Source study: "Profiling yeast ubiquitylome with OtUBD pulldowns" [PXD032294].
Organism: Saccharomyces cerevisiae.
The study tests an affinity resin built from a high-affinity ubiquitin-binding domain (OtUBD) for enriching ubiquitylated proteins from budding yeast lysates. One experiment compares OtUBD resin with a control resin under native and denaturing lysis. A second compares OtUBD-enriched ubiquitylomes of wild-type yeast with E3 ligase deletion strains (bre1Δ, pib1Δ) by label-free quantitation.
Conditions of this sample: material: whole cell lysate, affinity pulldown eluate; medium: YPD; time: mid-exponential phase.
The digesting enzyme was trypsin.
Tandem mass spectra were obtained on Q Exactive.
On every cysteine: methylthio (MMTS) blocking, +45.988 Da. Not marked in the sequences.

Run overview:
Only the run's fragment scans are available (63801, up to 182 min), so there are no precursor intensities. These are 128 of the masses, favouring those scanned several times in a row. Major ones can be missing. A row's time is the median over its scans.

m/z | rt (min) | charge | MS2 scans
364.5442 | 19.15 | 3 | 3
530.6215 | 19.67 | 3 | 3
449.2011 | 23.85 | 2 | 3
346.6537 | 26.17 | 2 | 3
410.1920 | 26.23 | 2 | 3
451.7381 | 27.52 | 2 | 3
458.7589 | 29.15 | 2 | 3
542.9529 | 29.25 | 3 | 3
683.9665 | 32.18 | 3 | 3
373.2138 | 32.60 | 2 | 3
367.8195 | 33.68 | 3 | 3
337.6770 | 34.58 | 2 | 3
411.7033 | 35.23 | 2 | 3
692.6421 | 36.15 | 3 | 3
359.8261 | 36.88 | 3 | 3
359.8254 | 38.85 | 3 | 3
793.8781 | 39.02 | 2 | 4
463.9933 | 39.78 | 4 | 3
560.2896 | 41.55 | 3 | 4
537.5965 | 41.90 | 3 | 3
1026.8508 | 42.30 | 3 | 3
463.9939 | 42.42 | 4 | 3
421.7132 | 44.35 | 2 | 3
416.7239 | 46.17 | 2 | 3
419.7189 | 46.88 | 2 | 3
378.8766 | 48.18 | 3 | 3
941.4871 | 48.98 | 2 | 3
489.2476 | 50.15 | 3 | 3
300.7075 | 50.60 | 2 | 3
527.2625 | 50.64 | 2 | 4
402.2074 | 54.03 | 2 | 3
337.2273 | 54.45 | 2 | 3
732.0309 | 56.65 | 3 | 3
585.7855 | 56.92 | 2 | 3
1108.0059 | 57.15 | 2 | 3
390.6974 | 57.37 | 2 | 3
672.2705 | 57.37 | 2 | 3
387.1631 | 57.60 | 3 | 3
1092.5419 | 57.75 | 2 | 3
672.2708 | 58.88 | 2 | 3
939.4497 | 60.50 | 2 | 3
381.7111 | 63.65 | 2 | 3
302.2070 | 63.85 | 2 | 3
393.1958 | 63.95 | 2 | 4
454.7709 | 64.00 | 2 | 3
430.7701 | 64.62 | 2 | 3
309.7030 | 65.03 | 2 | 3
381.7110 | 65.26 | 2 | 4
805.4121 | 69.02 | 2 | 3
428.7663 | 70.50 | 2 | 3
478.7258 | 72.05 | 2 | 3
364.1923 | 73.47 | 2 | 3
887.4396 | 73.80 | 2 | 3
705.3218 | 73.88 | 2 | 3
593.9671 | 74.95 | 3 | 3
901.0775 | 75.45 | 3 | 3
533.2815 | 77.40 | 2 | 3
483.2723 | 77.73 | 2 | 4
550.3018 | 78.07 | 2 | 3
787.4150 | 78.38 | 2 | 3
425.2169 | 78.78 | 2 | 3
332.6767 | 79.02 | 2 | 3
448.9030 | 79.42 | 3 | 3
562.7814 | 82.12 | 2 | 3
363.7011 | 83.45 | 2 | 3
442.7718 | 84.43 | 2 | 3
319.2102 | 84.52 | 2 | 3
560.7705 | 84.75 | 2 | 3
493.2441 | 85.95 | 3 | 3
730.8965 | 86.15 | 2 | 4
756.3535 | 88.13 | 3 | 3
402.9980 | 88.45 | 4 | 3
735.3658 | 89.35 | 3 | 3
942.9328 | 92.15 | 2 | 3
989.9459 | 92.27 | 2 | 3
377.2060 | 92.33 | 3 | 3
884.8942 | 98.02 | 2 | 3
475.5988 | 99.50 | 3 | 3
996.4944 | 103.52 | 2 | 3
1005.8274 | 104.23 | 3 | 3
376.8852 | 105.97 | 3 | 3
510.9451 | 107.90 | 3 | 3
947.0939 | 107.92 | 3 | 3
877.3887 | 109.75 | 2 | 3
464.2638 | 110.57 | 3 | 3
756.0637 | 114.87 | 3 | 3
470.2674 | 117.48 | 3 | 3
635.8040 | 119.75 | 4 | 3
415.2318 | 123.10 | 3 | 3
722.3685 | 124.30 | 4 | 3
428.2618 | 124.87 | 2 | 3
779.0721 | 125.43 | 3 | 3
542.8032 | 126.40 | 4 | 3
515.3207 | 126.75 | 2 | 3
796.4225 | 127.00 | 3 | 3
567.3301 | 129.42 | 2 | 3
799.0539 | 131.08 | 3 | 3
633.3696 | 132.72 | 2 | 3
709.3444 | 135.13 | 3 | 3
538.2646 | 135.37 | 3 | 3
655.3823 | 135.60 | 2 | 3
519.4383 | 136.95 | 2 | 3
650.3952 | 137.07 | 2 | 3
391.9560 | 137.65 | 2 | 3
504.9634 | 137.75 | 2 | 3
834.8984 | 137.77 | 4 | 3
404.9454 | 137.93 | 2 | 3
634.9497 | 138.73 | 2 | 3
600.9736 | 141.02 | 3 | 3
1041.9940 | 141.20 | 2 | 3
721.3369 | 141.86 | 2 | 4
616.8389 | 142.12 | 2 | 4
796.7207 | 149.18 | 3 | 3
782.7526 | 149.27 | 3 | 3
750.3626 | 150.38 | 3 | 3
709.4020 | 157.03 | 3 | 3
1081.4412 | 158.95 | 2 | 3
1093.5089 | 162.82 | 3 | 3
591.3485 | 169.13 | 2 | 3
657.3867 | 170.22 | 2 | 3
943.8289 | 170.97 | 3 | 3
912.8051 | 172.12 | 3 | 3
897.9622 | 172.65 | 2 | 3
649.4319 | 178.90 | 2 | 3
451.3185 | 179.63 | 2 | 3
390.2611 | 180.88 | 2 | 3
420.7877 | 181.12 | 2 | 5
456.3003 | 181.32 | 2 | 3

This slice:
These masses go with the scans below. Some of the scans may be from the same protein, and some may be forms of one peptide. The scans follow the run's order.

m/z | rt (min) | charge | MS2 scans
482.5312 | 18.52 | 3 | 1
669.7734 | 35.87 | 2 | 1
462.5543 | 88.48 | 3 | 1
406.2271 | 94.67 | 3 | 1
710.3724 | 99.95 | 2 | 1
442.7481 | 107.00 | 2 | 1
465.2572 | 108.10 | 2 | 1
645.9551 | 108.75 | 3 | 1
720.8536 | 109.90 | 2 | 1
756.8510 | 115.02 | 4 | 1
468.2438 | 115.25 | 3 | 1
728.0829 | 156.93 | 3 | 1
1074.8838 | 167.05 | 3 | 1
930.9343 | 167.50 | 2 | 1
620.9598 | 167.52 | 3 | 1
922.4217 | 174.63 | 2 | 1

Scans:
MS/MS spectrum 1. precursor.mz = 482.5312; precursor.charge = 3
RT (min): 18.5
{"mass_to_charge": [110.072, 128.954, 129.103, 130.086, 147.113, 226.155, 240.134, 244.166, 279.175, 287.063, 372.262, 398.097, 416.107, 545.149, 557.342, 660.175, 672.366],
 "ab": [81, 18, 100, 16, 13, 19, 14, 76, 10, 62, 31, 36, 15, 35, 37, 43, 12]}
Annotation:
mz,ion
147.113,y1 +K
244.166,y2 +P
372.262,y3 +K
557.342,y5 +GQ
279.175,y5++
672.366,y6 +D
287.063,b2 +HC
416.107,b3 +E
545.149,b4 +E
660.175,b5 +D
129.103,y1-H2O
130.086,y1-NH3
226.155,y2-H2O
398.097,b3-H2O
110.072,H immonium
Ranking:
#1 HCEEDNDGQKPK: firm
Protein: Myo-inositol transporter 2 (ITR2, P30606)

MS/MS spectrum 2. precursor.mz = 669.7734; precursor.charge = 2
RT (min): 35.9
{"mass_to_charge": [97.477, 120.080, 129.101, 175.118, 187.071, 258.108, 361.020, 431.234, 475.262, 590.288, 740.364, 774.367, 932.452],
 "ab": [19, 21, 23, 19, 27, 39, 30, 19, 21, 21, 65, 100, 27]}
Annotation:
mz,ion
475.262,y4
590.288,y5 +N[Deamidated]
774.367,y7 +PS
187.071,b2 +DA
258.108,b3 +A
129.101,y1-H2O
Ranking:
#1 DAACSAPSN[Deamidated]GDRK: firm
Protein: Delta-aminolevulinic acid dehydratase (HEM2, P05373)

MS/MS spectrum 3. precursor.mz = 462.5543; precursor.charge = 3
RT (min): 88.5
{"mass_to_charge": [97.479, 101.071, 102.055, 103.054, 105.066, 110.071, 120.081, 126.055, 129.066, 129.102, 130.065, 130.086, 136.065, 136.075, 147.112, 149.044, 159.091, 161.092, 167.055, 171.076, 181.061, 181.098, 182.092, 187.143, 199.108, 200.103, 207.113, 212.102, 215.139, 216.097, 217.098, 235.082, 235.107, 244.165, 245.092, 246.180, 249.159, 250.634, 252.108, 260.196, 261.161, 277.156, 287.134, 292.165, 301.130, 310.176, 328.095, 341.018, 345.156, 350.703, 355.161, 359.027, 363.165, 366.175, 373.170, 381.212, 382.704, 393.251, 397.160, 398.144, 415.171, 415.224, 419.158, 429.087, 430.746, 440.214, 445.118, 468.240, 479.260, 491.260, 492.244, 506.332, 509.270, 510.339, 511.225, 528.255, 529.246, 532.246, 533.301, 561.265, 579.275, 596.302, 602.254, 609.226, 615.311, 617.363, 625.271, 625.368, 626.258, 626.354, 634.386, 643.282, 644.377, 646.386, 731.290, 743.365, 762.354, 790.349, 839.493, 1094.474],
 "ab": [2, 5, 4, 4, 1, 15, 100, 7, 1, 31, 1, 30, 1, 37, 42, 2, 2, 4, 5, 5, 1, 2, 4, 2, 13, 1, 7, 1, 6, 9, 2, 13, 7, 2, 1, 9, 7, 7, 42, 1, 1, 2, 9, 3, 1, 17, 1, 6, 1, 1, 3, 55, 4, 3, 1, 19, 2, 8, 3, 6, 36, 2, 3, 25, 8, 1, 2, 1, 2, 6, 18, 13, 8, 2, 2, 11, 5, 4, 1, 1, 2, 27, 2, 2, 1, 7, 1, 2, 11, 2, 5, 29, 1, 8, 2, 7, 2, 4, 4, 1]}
Annotation:
mz,ion
147.112,y1 +K
310.176,y2 +Y
381.212,y3 +A
509.270,y4 +Q
596.302,y5 +S
743.365,y6 +F
252.108,b2 +NH
415.171,b3 +Y
528.255,b4 +L
643.282,b5 +D
790.349,b6 +F
129.102,y1-H2O
130.086,y1-NH3
292.165,y2-H2O
491.260,y4-H2O
492.244,y4-NH3
579.275,y5-NH3
235.082,b2-NH3
397.160,b3-H2O
398.144,b3-NH3
511.225,b4-NH3
625.271,b5-H2O
626.258,b5-NH3
762.354,a6
200.103,QA internal
207.113,FS-CO internal
216.097,SQ internal
217.098,FS-H2O internal
235.107,FS internal
249.159,YL-CO internal
277.156,YL internal
287.134,SQA internal
301.130,HY internal
345.156,FSQ-H2O internal
363.165,FSQ internal
101.071,Q immonium
110.071,H immonium
120.081,F immonium
136.075,Y immonium
Ranking:
#1 NHYLDFSQAYK: firm
Protein: Golgi to ER traffic protein 4 (GET4, Q12125)

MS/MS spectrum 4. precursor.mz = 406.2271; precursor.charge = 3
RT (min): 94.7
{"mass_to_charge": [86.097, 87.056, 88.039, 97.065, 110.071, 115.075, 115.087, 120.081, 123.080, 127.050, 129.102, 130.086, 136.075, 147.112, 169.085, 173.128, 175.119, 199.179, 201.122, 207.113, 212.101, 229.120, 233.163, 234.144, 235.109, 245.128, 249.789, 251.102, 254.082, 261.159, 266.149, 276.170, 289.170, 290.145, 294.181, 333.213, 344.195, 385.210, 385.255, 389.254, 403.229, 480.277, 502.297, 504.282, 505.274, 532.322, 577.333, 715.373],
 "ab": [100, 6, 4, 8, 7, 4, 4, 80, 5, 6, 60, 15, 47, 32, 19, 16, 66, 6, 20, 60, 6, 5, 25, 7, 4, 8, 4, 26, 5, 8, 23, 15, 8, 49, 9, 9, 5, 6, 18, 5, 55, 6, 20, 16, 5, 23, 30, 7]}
Annotation:
mz,ion
175.119,y1 +R
290.145,y2 +D
403.229,y3 +I
502.297,y4 +V
276.170,b2 +FK
389.254,b3 +L
504.282,b4 +D
715.373,b6 +PN
201.122,LD-CO internal
212.101,PN internal
229.120,LD internal
86.097,L/I immonium
87.056,N immonium
88.039,D immonium
120.081,F immonium
Ranking:
#1 FKLDPNVIDR: firm
Protein: Replication factor C subunit 1 (RFC1, P38630)

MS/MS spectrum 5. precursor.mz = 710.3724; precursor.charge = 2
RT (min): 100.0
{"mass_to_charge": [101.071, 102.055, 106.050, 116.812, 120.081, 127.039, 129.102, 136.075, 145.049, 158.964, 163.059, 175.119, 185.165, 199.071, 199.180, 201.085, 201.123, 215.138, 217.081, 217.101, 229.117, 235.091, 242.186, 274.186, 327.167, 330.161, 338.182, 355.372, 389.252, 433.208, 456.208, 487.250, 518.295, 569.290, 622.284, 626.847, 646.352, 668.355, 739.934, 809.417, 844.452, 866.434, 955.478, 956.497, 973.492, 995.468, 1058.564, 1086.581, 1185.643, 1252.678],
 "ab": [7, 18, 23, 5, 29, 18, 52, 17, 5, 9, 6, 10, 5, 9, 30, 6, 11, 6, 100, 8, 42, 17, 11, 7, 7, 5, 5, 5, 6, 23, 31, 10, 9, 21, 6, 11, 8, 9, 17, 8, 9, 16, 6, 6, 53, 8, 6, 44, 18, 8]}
Annotation:
mz,ion
106.050,y1 +S
235.091,y2 +E
242.186,b2 +LK
389.252,b3 +F
518.295,b4 +E
844.452,b7 +PTQ
973.492,b8 +E
487.250,b8++
1086.581,b9 +I
1185.643,b10 +V
217.081,y2-H2O
955.478,b8-H2O
201.123,VE-CO internal
229.117,VE internal
327.167,PTQ internal
456.208,EPTQ internal
569.290,PTQEI internal
668.355,PTQEIV internal
101.071,Q immonium
102.055,E immonium
120.081,F immonium
Ranking:
#1 LKFEPTQEIVES: firm
Protein: Myo-inositol transporter 2 (ITR2, P30606)

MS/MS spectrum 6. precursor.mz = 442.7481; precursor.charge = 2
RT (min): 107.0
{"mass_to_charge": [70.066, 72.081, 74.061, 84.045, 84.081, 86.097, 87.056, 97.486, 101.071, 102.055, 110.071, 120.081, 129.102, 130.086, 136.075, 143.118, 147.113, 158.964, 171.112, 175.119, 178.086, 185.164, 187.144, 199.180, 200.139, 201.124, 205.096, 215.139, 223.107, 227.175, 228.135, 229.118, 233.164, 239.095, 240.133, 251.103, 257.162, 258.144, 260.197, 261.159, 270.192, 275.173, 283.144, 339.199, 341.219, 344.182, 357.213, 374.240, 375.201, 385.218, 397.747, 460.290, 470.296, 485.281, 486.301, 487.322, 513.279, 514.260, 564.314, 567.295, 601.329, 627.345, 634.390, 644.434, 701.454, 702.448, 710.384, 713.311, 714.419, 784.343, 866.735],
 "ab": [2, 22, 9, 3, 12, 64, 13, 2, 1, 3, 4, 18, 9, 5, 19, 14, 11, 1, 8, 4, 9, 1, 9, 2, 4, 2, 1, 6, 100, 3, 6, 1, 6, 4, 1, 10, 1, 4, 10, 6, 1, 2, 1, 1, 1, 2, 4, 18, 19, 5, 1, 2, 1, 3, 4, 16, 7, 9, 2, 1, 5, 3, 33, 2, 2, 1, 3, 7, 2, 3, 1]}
Annotation:
mz,ion
147.113,y1 +K
260.197,y2 +L
374.240,y3 +N
487.322,y4 +L
634.390,y5 +F
251.103,b2 +SY
129.102,y1-H2O
130.086,y1-NH3
357.213,y3-NH3
470.296,y4-NH3
223.107,a2
200.139,LN-CO internal
228.135,LN internal
233.164,FL-CO internal
261.159,FL internal
341.219,LNL internal
375.201,FLN internal
84.081,K-NH3 immonium
86.097,L/I immonium
87.056,N immonium
120.081,F immonium
136.075,Y immonium
Ranking:
#1 SYFLNLK: firm
Protein: Golgi to ER traffic protein 4 (GET4, Q12125)

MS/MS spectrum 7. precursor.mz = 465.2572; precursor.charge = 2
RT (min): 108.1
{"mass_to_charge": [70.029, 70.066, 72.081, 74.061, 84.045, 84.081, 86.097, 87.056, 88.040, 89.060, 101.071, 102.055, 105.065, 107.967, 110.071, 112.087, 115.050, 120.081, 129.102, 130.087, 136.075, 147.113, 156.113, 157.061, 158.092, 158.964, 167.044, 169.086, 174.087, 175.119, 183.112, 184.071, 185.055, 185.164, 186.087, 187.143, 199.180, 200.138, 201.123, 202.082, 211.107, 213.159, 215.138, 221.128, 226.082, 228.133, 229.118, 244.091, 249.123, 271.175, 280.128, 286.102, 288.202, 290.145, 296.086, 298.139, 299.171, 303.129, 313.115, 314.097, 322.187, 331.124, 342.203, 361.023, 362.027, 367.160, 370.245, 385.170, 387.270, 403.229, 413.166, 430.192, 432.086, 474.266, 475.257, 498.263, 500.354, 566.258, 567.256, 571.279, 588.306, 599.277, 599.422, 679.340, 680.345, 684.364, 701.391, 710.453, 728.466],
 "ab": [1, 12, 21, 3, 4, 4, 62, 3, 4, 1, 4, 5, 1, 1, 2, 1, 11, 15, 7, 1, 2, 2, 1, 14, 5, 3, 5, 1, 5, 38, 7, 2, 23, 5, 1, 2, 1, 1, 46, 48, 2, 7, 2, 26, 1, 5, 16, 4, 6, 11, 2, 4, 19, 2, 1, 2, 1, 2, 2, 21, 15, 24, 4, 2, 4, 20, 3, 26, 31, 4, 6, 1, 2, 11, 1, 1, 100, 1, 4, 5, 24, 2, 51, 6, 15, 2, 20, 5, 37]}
Annotation:
mz,ion
175.119,y1 +R
290.145,y2 +D
403.229,y3 +L
474.266,y4 +A
588.306,y5 +N
701.391,y6 +L
229.118,b2 +DL
342.203,b3 +L
158.092,y1-NH3
571.279,y5-NH3
684.364,y6-NH3
211.107,b2-H2O
88.040,a1
201.123,a2
299.171,LNA internal
86.097,L/I immonium
87.056,N immonium
112.087,R-NH3 immonium
Ranking:
#1 DLLNALDR: firm
Protein: Ammonia transport outward protein 3 (ATO3, Q12359)

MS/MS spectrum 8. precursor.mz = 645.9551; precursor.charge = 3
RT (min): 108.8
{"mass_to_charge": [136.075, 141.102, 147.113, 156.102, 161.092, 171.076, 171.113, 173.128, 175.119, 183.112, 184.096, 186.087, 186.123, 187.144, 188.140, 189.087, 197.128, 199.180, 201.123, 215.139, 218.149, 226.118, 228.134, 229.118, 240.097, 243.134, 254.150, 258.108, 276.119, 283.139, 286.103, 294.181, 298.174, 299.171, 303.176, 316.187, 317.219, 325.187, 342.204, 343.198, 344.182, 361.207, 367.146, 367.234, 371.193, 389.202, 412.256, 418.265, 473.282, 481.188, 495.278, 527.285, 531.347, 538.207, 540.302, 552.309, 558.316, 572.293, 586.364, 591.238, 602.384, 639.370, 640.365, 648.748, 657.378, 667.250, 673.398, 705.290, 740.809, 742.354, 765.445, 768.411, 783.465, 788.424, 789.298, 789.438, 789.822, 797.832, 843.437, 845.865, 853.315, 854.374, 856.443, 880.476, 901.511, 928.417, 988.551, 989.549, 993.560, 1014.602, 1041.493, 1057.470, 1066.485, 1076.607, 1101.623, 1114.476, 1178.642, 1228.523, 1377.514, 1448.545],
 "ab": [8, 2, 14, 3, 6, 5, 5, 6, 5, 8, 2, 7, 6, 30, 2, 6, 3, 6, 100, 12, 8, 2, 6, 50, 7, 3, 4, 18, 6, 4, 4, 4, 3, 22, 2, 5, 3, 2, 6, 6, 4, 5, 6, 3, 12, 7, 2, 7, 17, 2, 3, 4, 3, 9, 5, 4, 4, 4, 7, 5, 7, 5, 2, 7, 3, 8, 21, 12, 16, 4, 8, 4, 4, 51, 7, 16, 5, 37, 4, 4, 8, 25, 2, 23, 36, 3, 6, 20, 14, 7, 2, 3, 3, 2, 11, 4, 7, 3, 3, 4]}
Annotation:
mz,ion
147.113,y1 +K
218.149,y2 +A
367.146,y3 +C
481.188,y4 +N
538.207,y5 +G
667.250,y6 +E
853.315,y8 +GE
591.238,y11++ +RGD
648.748,y12++ +D
705.290,y13++ +L
740.809,y14++ +A
797.832,y15++ +N
854.374,y16++ +L
229.118,b2 +DL
342.204,b3 +L
527.285,b5 +NA
640.365,b6 +L
845.865,y16-NH3++
201.123,a2
299.171,LNA internal
412.256,LLNA internal
Ranking:
#1 DLLNALDRGDGEEGNCAK: firm
Protein: Ammonia transport outward protein 3 (ATO3, Q12359)

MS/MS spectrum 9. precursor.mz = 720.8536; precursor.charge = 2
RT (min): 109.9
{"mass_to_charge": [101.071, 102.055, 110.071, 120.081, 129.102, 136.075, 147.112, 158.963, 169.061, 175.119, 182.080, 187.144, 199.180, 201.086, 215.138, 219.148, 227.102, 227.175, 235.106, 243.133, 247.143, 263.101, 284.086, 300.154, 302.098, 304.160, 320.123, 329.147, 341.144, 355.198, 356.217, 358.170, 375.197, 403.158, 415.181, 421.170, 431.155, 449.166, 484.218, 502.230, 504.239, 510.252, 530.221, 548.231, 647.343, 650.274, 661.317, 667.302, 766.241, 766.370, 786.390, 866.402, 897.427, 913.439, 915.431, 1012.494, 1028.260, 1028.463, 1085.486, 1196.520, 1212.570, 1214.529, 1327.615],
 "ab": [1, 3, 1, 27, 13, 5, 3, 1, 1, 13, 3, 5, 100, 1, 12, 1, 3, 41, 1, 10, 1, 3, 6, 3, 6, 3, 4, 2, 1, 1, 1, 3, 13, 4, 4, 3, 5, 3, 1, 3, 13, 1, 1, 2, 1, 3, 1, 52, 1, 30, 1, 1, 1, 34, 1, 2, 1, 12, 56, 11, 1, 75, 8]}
Annotation:
mz,ion
175.119,y1 +R
304.160,y2 +E
375.197,y3 +A
504.239,y4 +E
667.302,y5 +Y
766.370,y6 +V
913.439,y7 +F
1028.463,y8 +D
1085.486,y9 +G
1214.529,y10 +E
1327.615,y11 +L
227.175,b2 +LL
356.217,b3 +E
358.170,y3-NH3
650.274,y5-NH3
1196.520,y10-H2O
510.252,b5-H2O
199.180,a2
201.086,EA internal
215.138,LE-CO internal
219.148,FV-CO internal
235.106,DF-CO internal
243.133,LE internal
247.143,FV internal
263.101,DF internal
284.086,EGD-H2O internal
300.154,LEG internal
302.098,EGD internal
320.123,GDF internal
415.181,LEGD internal
449.166,EGDF internal
102.055,E immonium
120.081,F immonium
136.075,Y immonium
Ranking:
#1 LLEGDFVYEAER: firm
Protein: Golgi to ER traffic protein 4 (GET4, Q12125)

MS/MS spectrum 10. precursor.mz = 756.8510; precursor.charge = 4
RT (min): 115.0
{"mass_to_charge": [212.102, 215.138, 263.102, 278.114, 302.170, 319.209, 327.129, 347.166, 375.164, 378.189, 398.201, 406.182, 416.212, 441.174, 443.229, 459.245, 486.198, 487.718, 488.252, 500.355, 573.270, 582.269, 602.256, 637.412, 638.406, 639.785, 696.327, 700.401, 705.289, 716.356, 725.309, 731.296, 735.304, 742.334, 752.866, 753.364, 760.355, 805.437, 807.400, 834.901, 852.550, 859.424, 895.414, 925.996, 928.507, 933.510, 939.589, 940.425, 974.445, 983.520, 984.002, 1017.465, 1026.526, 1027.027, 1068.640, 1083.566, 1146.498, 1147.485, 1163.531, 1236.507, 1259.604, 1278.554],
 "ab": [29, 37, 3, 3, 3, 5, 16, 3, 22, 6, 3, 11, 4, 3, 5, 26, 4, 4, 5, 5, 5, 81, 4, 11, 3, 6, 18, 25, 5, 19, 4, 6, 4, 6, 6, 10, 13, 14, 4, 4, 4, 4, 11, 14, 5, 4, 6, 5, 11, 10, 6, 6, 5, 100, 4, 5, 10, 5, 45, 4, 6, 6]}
Annotation:
mz,ion
459.245,y3 +HFR
895.414,y7
1163.531,y10 +PGN
582.269,y10++
1278.554,y11 +D
639.785,y11++
696.327,y12++ +L
752.866,y13++ +L
215.138,b2 +TL
302.170,b3 +S
416.212,b4 +N
742.334,b7 +PND
1017.465,b9 +FQ
1146.498,b10 +E
573.270,y10-H2O++
398.201,b4-H2O
725.309,b7-NH3
327.129,PND internal
375.164,PNY internal
406.182,PGNH internal
441.174,NPND internal
488.252,PNYL internal
602.256,PNDFQ internal
716.356,PNYLLD internal
731.296,PNDFQE internal
753.364,y13++ M+1
Ranking:
#1 TLSNPNDFQEPNYLLDPGNHPSDHFR: good
Protein: Dihydrosphingosine 1-phosphate phosphatase LCB3 (LCB3, P47013)

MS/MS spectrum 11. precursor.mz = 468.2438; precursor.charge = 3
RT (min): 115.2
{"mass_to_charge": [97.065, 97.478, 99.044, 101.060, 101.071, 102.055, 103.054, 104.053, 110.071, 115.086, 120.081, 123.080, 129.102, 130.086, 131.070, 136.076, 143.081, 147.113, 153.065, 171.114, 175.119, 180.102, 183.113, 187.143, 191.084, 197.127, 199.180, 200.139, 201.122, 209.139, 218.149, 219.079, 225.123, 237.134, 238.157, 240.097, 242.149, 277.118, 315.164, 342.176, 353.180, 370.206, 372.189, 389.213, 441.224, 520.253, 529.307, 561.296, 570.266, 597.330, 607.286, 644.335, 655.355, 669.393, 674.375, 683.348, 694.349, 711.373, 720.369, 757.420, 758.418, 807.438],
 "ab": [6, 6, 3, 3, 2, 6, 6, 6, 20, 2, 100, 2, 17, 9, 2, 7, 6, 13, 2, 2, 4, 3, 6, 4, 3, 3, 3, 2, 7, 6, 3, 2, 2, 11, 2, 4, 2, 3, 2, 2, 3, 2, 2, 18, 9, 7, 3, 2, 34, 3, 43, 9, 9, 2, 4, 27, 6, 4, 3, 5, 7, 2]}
Annotation:
mz,ion
147.113,y1 +K
218.149,y2 +A
389.213,y4 +GN
520.253,y5 +M
607.286,y6 +S
720.369,y7 +L
237.134,b2 +HV
441.224,b4 +GF
570.266,b5 +E
683.348,b6 +L
342.176,b6++
129.102,y1-H2O
130.086,y1-NH3
200.139,y2-H2O
201.122,y2-NH3
315.164,y3-NH3
372.189,y4-NH3
209.139,a2
655.355,a6
191.084,SM-CO internal
219.079,SM internal
277.118,FE internal
102.055,E immonium
104.053,M immonium
110.071,H immonium
120.081,F immonium
Ranking:
#1 HVGFELLSMGNAK: firm
Protein: Signal recognition particle subunit SRP72 (SRP72, P38688)

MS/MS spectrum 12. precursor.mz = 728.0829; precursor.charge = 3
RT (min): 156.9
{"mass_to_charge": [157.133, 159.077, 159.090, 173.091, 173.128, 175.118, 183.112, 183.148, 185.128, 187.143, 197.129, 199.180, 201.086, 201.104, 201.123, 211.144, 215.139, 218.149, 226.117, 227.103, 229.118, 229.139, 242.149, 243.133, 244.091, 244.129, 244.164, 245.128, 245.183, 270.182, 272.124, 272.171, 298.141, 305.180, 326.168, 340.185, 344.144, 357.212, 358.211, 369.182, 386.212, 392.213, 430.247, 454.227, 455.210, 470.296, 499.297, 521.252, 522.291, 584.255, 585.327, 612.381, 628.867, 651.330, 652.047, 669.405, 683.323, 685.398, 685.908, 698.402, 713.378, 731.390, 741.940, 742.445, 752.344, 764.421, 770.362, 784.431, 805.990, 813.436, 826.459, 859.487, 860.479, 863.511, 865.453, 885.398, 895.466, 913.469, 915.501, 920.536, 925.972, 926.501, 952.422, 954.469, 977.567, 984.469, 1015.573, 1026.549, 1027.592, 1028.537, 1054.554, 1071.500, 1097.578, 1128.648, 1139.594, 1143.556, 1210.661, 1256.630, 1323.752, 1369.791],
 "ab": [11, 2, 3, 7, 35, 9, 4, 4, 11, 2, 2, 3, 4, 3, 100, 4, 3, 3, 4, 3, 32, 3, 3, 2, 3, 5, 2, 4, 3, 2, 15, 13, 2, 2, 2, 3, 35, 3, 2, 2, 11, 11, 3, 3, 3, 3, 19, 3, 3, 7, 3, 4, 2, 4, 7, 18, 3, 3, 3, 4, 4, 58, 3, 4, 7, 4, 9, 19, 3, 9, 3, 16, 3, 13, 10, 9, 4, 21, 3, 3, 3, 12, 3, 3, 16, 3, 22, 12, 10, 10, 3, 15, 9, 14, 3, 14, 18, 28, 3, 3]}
Annotation:
mz,ion
218.149,y2 +AK
305.180,y3 +S
392.213,y4 +S
521.252,y5 +E
731.390,y7 +PL
859.487,y8 +K
430.247,y8++
1015.573,y10 +GV
1128.648,y11 +L
628.867,y12++ +Q
1369.791,y13 +I
685.398,y13++
741.940,y14++ +L
805.990,y15++ +K
863.511,y16++ +D
977.567,y18++ +DI
652.047,y18+++
229.118,b2 +DI
344.144,b3 +D
813.436,b7
926.501,b8 +I
1323.752,b12
713.378,y7-H2O
499.297,y10-H2O++
683.323,b6-NH3
201.123,a2
159.077,SA internal
183.148,PL-CO internal
211.144,PL internal
215.139,LE-CO internal
242.149,IQ internal
243.133,LE internal
244.129,DK internal
270.182,LGV internal
340.185,PLE internal
357.212,IDK internal
470.296,IDKL internal
742.445,y14++ M+1
Ranking:
#1 DIDIDKLIQLGVKPLESSAK: firm
Protein: Signal recognition particle subunit SRP72 (SRP72, P38688)

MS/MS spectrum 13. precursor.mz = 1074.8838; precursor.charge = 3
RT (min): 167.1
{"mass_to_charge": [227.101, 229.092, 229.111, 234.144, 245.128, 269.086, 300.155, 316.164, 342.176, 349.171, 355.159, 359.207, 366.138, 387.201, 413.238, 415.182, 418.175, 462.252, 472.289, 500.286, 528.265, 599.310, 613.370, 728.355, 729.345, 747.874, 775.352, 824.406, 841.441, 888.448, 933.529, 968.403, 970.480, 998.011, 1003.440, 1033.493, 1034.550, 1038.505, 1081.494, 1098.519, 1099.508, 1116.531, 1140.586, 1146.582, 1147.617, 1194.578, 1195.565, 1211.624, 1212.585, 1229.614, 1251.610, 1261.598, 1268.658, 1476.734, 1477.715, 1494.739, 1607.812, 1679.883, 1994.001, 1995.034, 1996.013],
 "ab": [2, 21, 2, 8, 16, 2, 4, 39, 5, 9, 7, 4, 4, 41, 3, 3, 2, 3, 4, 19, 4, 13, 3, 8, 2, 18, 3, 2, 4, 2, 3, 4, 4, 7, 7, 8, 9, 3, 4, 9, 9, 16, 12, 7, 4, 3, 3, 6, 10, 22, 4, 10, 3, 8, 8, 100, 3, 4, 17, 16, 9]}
Annotation: nothing assigned
Ranking: unidentified

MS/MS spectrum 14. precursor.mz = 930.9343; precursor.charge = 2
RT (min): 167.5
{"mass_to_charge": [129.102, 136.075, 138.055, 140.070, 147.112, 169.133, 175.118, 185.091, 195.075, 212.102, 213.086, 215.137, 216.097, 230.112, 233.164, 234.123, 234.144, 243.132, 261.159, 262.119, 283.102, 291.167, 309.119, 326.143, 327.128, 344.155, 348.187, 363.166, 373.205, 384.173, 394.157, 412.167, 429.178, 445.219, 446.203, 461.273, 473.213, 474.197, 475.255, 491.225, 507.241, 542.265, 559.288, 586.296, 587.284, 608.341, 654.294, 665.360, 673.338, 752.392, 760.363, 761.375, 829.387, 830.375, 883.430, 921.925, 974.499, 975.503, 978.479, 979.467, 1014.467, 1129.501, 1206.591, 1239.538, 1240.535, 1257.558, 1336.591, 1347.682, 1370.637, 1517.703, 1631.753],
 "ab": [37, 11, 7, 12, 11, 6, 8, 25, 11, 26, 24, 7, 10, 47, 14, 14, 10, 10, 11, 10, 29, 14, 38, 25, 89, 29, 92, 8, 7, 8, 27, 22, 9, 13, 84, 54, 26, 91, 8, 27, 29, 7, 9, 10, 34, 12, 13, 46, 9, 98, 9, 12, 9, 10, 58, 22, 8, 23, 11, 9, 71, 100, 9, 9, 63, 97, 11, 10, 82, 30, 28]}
Annotation:
mz,ion
147.112,y1 +K
234.144,y2 +S
291.167,y3 +G
348.187,y4 +G
461.273,y5 +L
608.341,y6 +F
665.360,y7 +G
752.392,y8 +S
883.430,y9 +M
1014.467,y10 +M
1129.501,y11 +D
1257.558,y12 +Q
1370.637,y13 +L
1517.703,y14 +F
1631.753,y15 +N
230.112,b2 +QT
344.155,b3 +N
491.225,b4 +F
129.102,y1-H2O
1239.538,y12-H2O
1240.535,y12-NH3
212.102,b2-H2O
213.086,b2-NH3
326.143,b3-H2O
327.128,b3-NH3
473.213,b4-H2O
474.197,b4-NH3
586.296,b5-H2O
587.284,b5-NH3
829.387,b7-H2O
830.375,b7-NH3
921.925,prec-H2O++
216.097,TN internal
233.164,FL-CO internal
234.123,NF-CO internal
261.159,FL internal
262.119,NF internal
363.166,TNF internal
Ranking:
#1 QTNFLQDMMSGFLGGSK: firm
Protein: Golgi to ER traffic protein 4 (GET4, Q12125)

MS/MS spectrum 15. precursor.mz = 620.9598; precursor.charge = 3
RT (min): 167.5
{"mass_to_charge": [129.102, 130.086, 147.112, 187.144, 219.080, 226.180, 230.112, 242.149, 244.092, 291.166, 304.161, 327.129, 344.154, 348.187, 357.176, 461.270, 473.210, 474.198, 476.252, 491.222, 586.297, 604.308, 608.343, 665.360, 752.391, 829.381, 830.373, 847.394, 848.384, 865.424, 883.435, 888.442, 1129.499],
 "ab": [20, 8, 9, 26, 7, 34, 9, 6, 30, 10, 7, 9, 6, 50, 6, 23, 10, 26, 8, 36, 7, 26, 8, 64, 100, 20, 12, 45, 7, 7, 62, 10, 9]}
Same neutral mass as scan 14, at another charge and at about the same time. Recurring here: that scan's y3, y4, y5, y6, y7, y8, y9 and y11.
Annotation:
mz,ion
147.112,y1 +K
291.166,y3 +GS
348.187,y4 +G
461.270,y5 +L
608.343,y6 +F
665.360,y7 +G
752.391,y8 +S
883.435,y9 +M
1129.499,y11 +DM
230.112,b2 +QT
344.154,b3 +N
491.222,b4 +F
604.308,b5 +L
847.394,b7 +QD
129.102,y1-H2O
130.086,y1-NH3
865.424,y9-H2O
327.129,b3-NH3
473.210,b4-H2O
474.198,b4-NH3
586.297,b5-H2O
829.381,b7-H2O
830.373,b7-NH3
219.080,MS internal
242.149,LQ internal
244.092,QD internal
357.176,LQD internal
476.252,TNFL internal
Ranking:
#1 QTNFLQDMMSGFLGGSK: firm
Protein: Golgi to ER traffic protein 4 (GET4, Q12125)

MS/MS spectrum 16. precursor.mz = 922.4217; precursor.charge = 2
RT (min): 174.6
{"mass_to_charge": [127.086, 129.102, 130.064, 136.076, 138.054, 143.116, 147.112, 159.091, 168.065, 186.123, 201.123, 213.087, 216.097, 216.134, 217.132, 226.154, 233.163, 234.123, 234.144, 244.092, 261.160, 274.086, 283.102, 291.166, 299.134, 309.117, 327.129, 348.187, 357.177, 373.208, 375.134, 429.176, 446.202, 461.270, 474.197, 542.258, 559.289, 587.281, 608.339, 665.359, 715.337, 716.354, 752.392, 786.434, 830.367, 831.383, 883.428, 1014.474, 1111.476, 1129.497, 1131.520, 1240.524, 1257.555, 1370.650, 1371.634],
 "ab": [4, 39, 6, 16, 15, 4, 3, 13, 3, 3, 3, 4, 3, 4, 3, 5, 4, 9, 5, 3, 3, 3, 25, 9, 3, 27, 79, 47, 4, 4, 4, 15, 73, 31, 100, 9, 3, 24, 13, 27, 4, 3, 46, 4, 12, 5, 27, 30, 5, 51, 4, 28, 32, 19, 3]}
Against scan 14, this peptide measures about 17.03 Da lighter. Recurring here: that scan's y6, y7, y8, y9, y10, y11, y12 and y13. Shifted by that mass: that scan's b2 to 213.087, b3 to 327.129, b4 to 474.197.
Annotation:
mz,ion
147.112,y1 +K
234.144,y2 +S
291.166,y3 +G
348.187,y4 +G
461.270,y5 +L
608.339,y6 +F
665.359,y7 +G
752.392,y8 +S
883.428,y9 +M
1014.474,y10 +M
1129.497,y11 +D
1257.555,y12 +Q
1370.650,y13 +L
213.087,b2 +[Gln->pyro-Glu]-QT
327.129,b3 +N
474.197,b4 +F
587.281,b5 +L
715.337,b6 +Q
830.367,b7 +D
129.102,y1-H2O
216.134,y2-H2O
1240.524,y12-NH3
309.117,b3-H2O
299.134,a3
446.202,a4
559.289,a5
216.097,TN internal
233.163,FL-CO internal
244.092,QD internal
261.160,FL internal
357.177,LQD internal
375.134,QDM internal
Ranking:
#1 [Gln->pyro-Glu]-QTNFLQDMMSGFLGGSK: firm
Protein: Golgi to ER traffic protein 4 (GET4, Q12125)

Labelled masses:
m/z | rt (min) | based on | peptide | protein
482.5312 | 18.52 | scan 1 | HCEEDNDGQKPK | ITR2
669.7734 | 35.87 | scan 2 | DAACSAPSN[Deamidated]GDRK | HEM2
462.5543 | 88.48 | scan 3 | NHYLDFSQAYK | GET4
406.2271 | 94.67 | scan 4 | FKLDPNVIDR | RFC1
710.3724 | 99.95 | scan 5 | LKFEPTQEIVES | ITR2
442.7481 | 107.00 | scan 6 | SYFLNLK | GET4
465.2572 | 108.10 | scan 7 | DLLNALDR | ATO3
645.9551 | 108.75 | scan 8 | DLLNALDRGDGEEGNCAK | ATO3
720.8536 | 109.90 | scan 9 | LLEGDFVYEAER | GET4
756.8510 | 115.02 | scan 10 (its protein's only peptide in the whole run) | TLSNPNDFQEPNYLLDPGNHPSDHFR | LCB3 (rests on one peptide)
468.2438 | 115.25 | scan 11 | HVGFELLSMGNAK | SRP72
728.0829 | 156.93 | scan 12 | DIDIDKLIQLGVKPLESSAK | SRP72
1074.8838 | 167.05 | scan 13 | unlabelled | -
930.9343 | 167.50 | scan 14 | QTNFLQDMMSGFLGGSK | GET4
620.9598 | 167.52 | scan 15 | QTNFLQDMMSGFLGGSK | GET4
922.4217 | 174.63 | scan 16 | [Gln->pyro-Glu]-QTNFLQDMMSGFLGGSK | GET4

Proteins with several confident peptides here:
- Scans 1 and 5: 2 peptides of Myo-inositol transporter 2 (ITR2, P30606). These scans cover residues 49-60 and 598-609 of its 609 residues.
- Scans 3, 6, 9, 14, 15 and 16: 4 peptides of Golgi to ER traffic protein 4 (GET4, Q12125). These scans cover residues 144-155, 261-278 and 296-312 of its 312 residues.
- Scans 7 and 8: 2 peptides of Ammonia transport outward protein 3 (ATO3, Q12359). These scans cover residues 61-78 of its 275 residues.
- Scans 11 and 12: 2 peptides of Signal recognition particle subunit SRP72 (SRP72, P38688). These scans cover residues 467-479 and 520-539 of its 640 residues.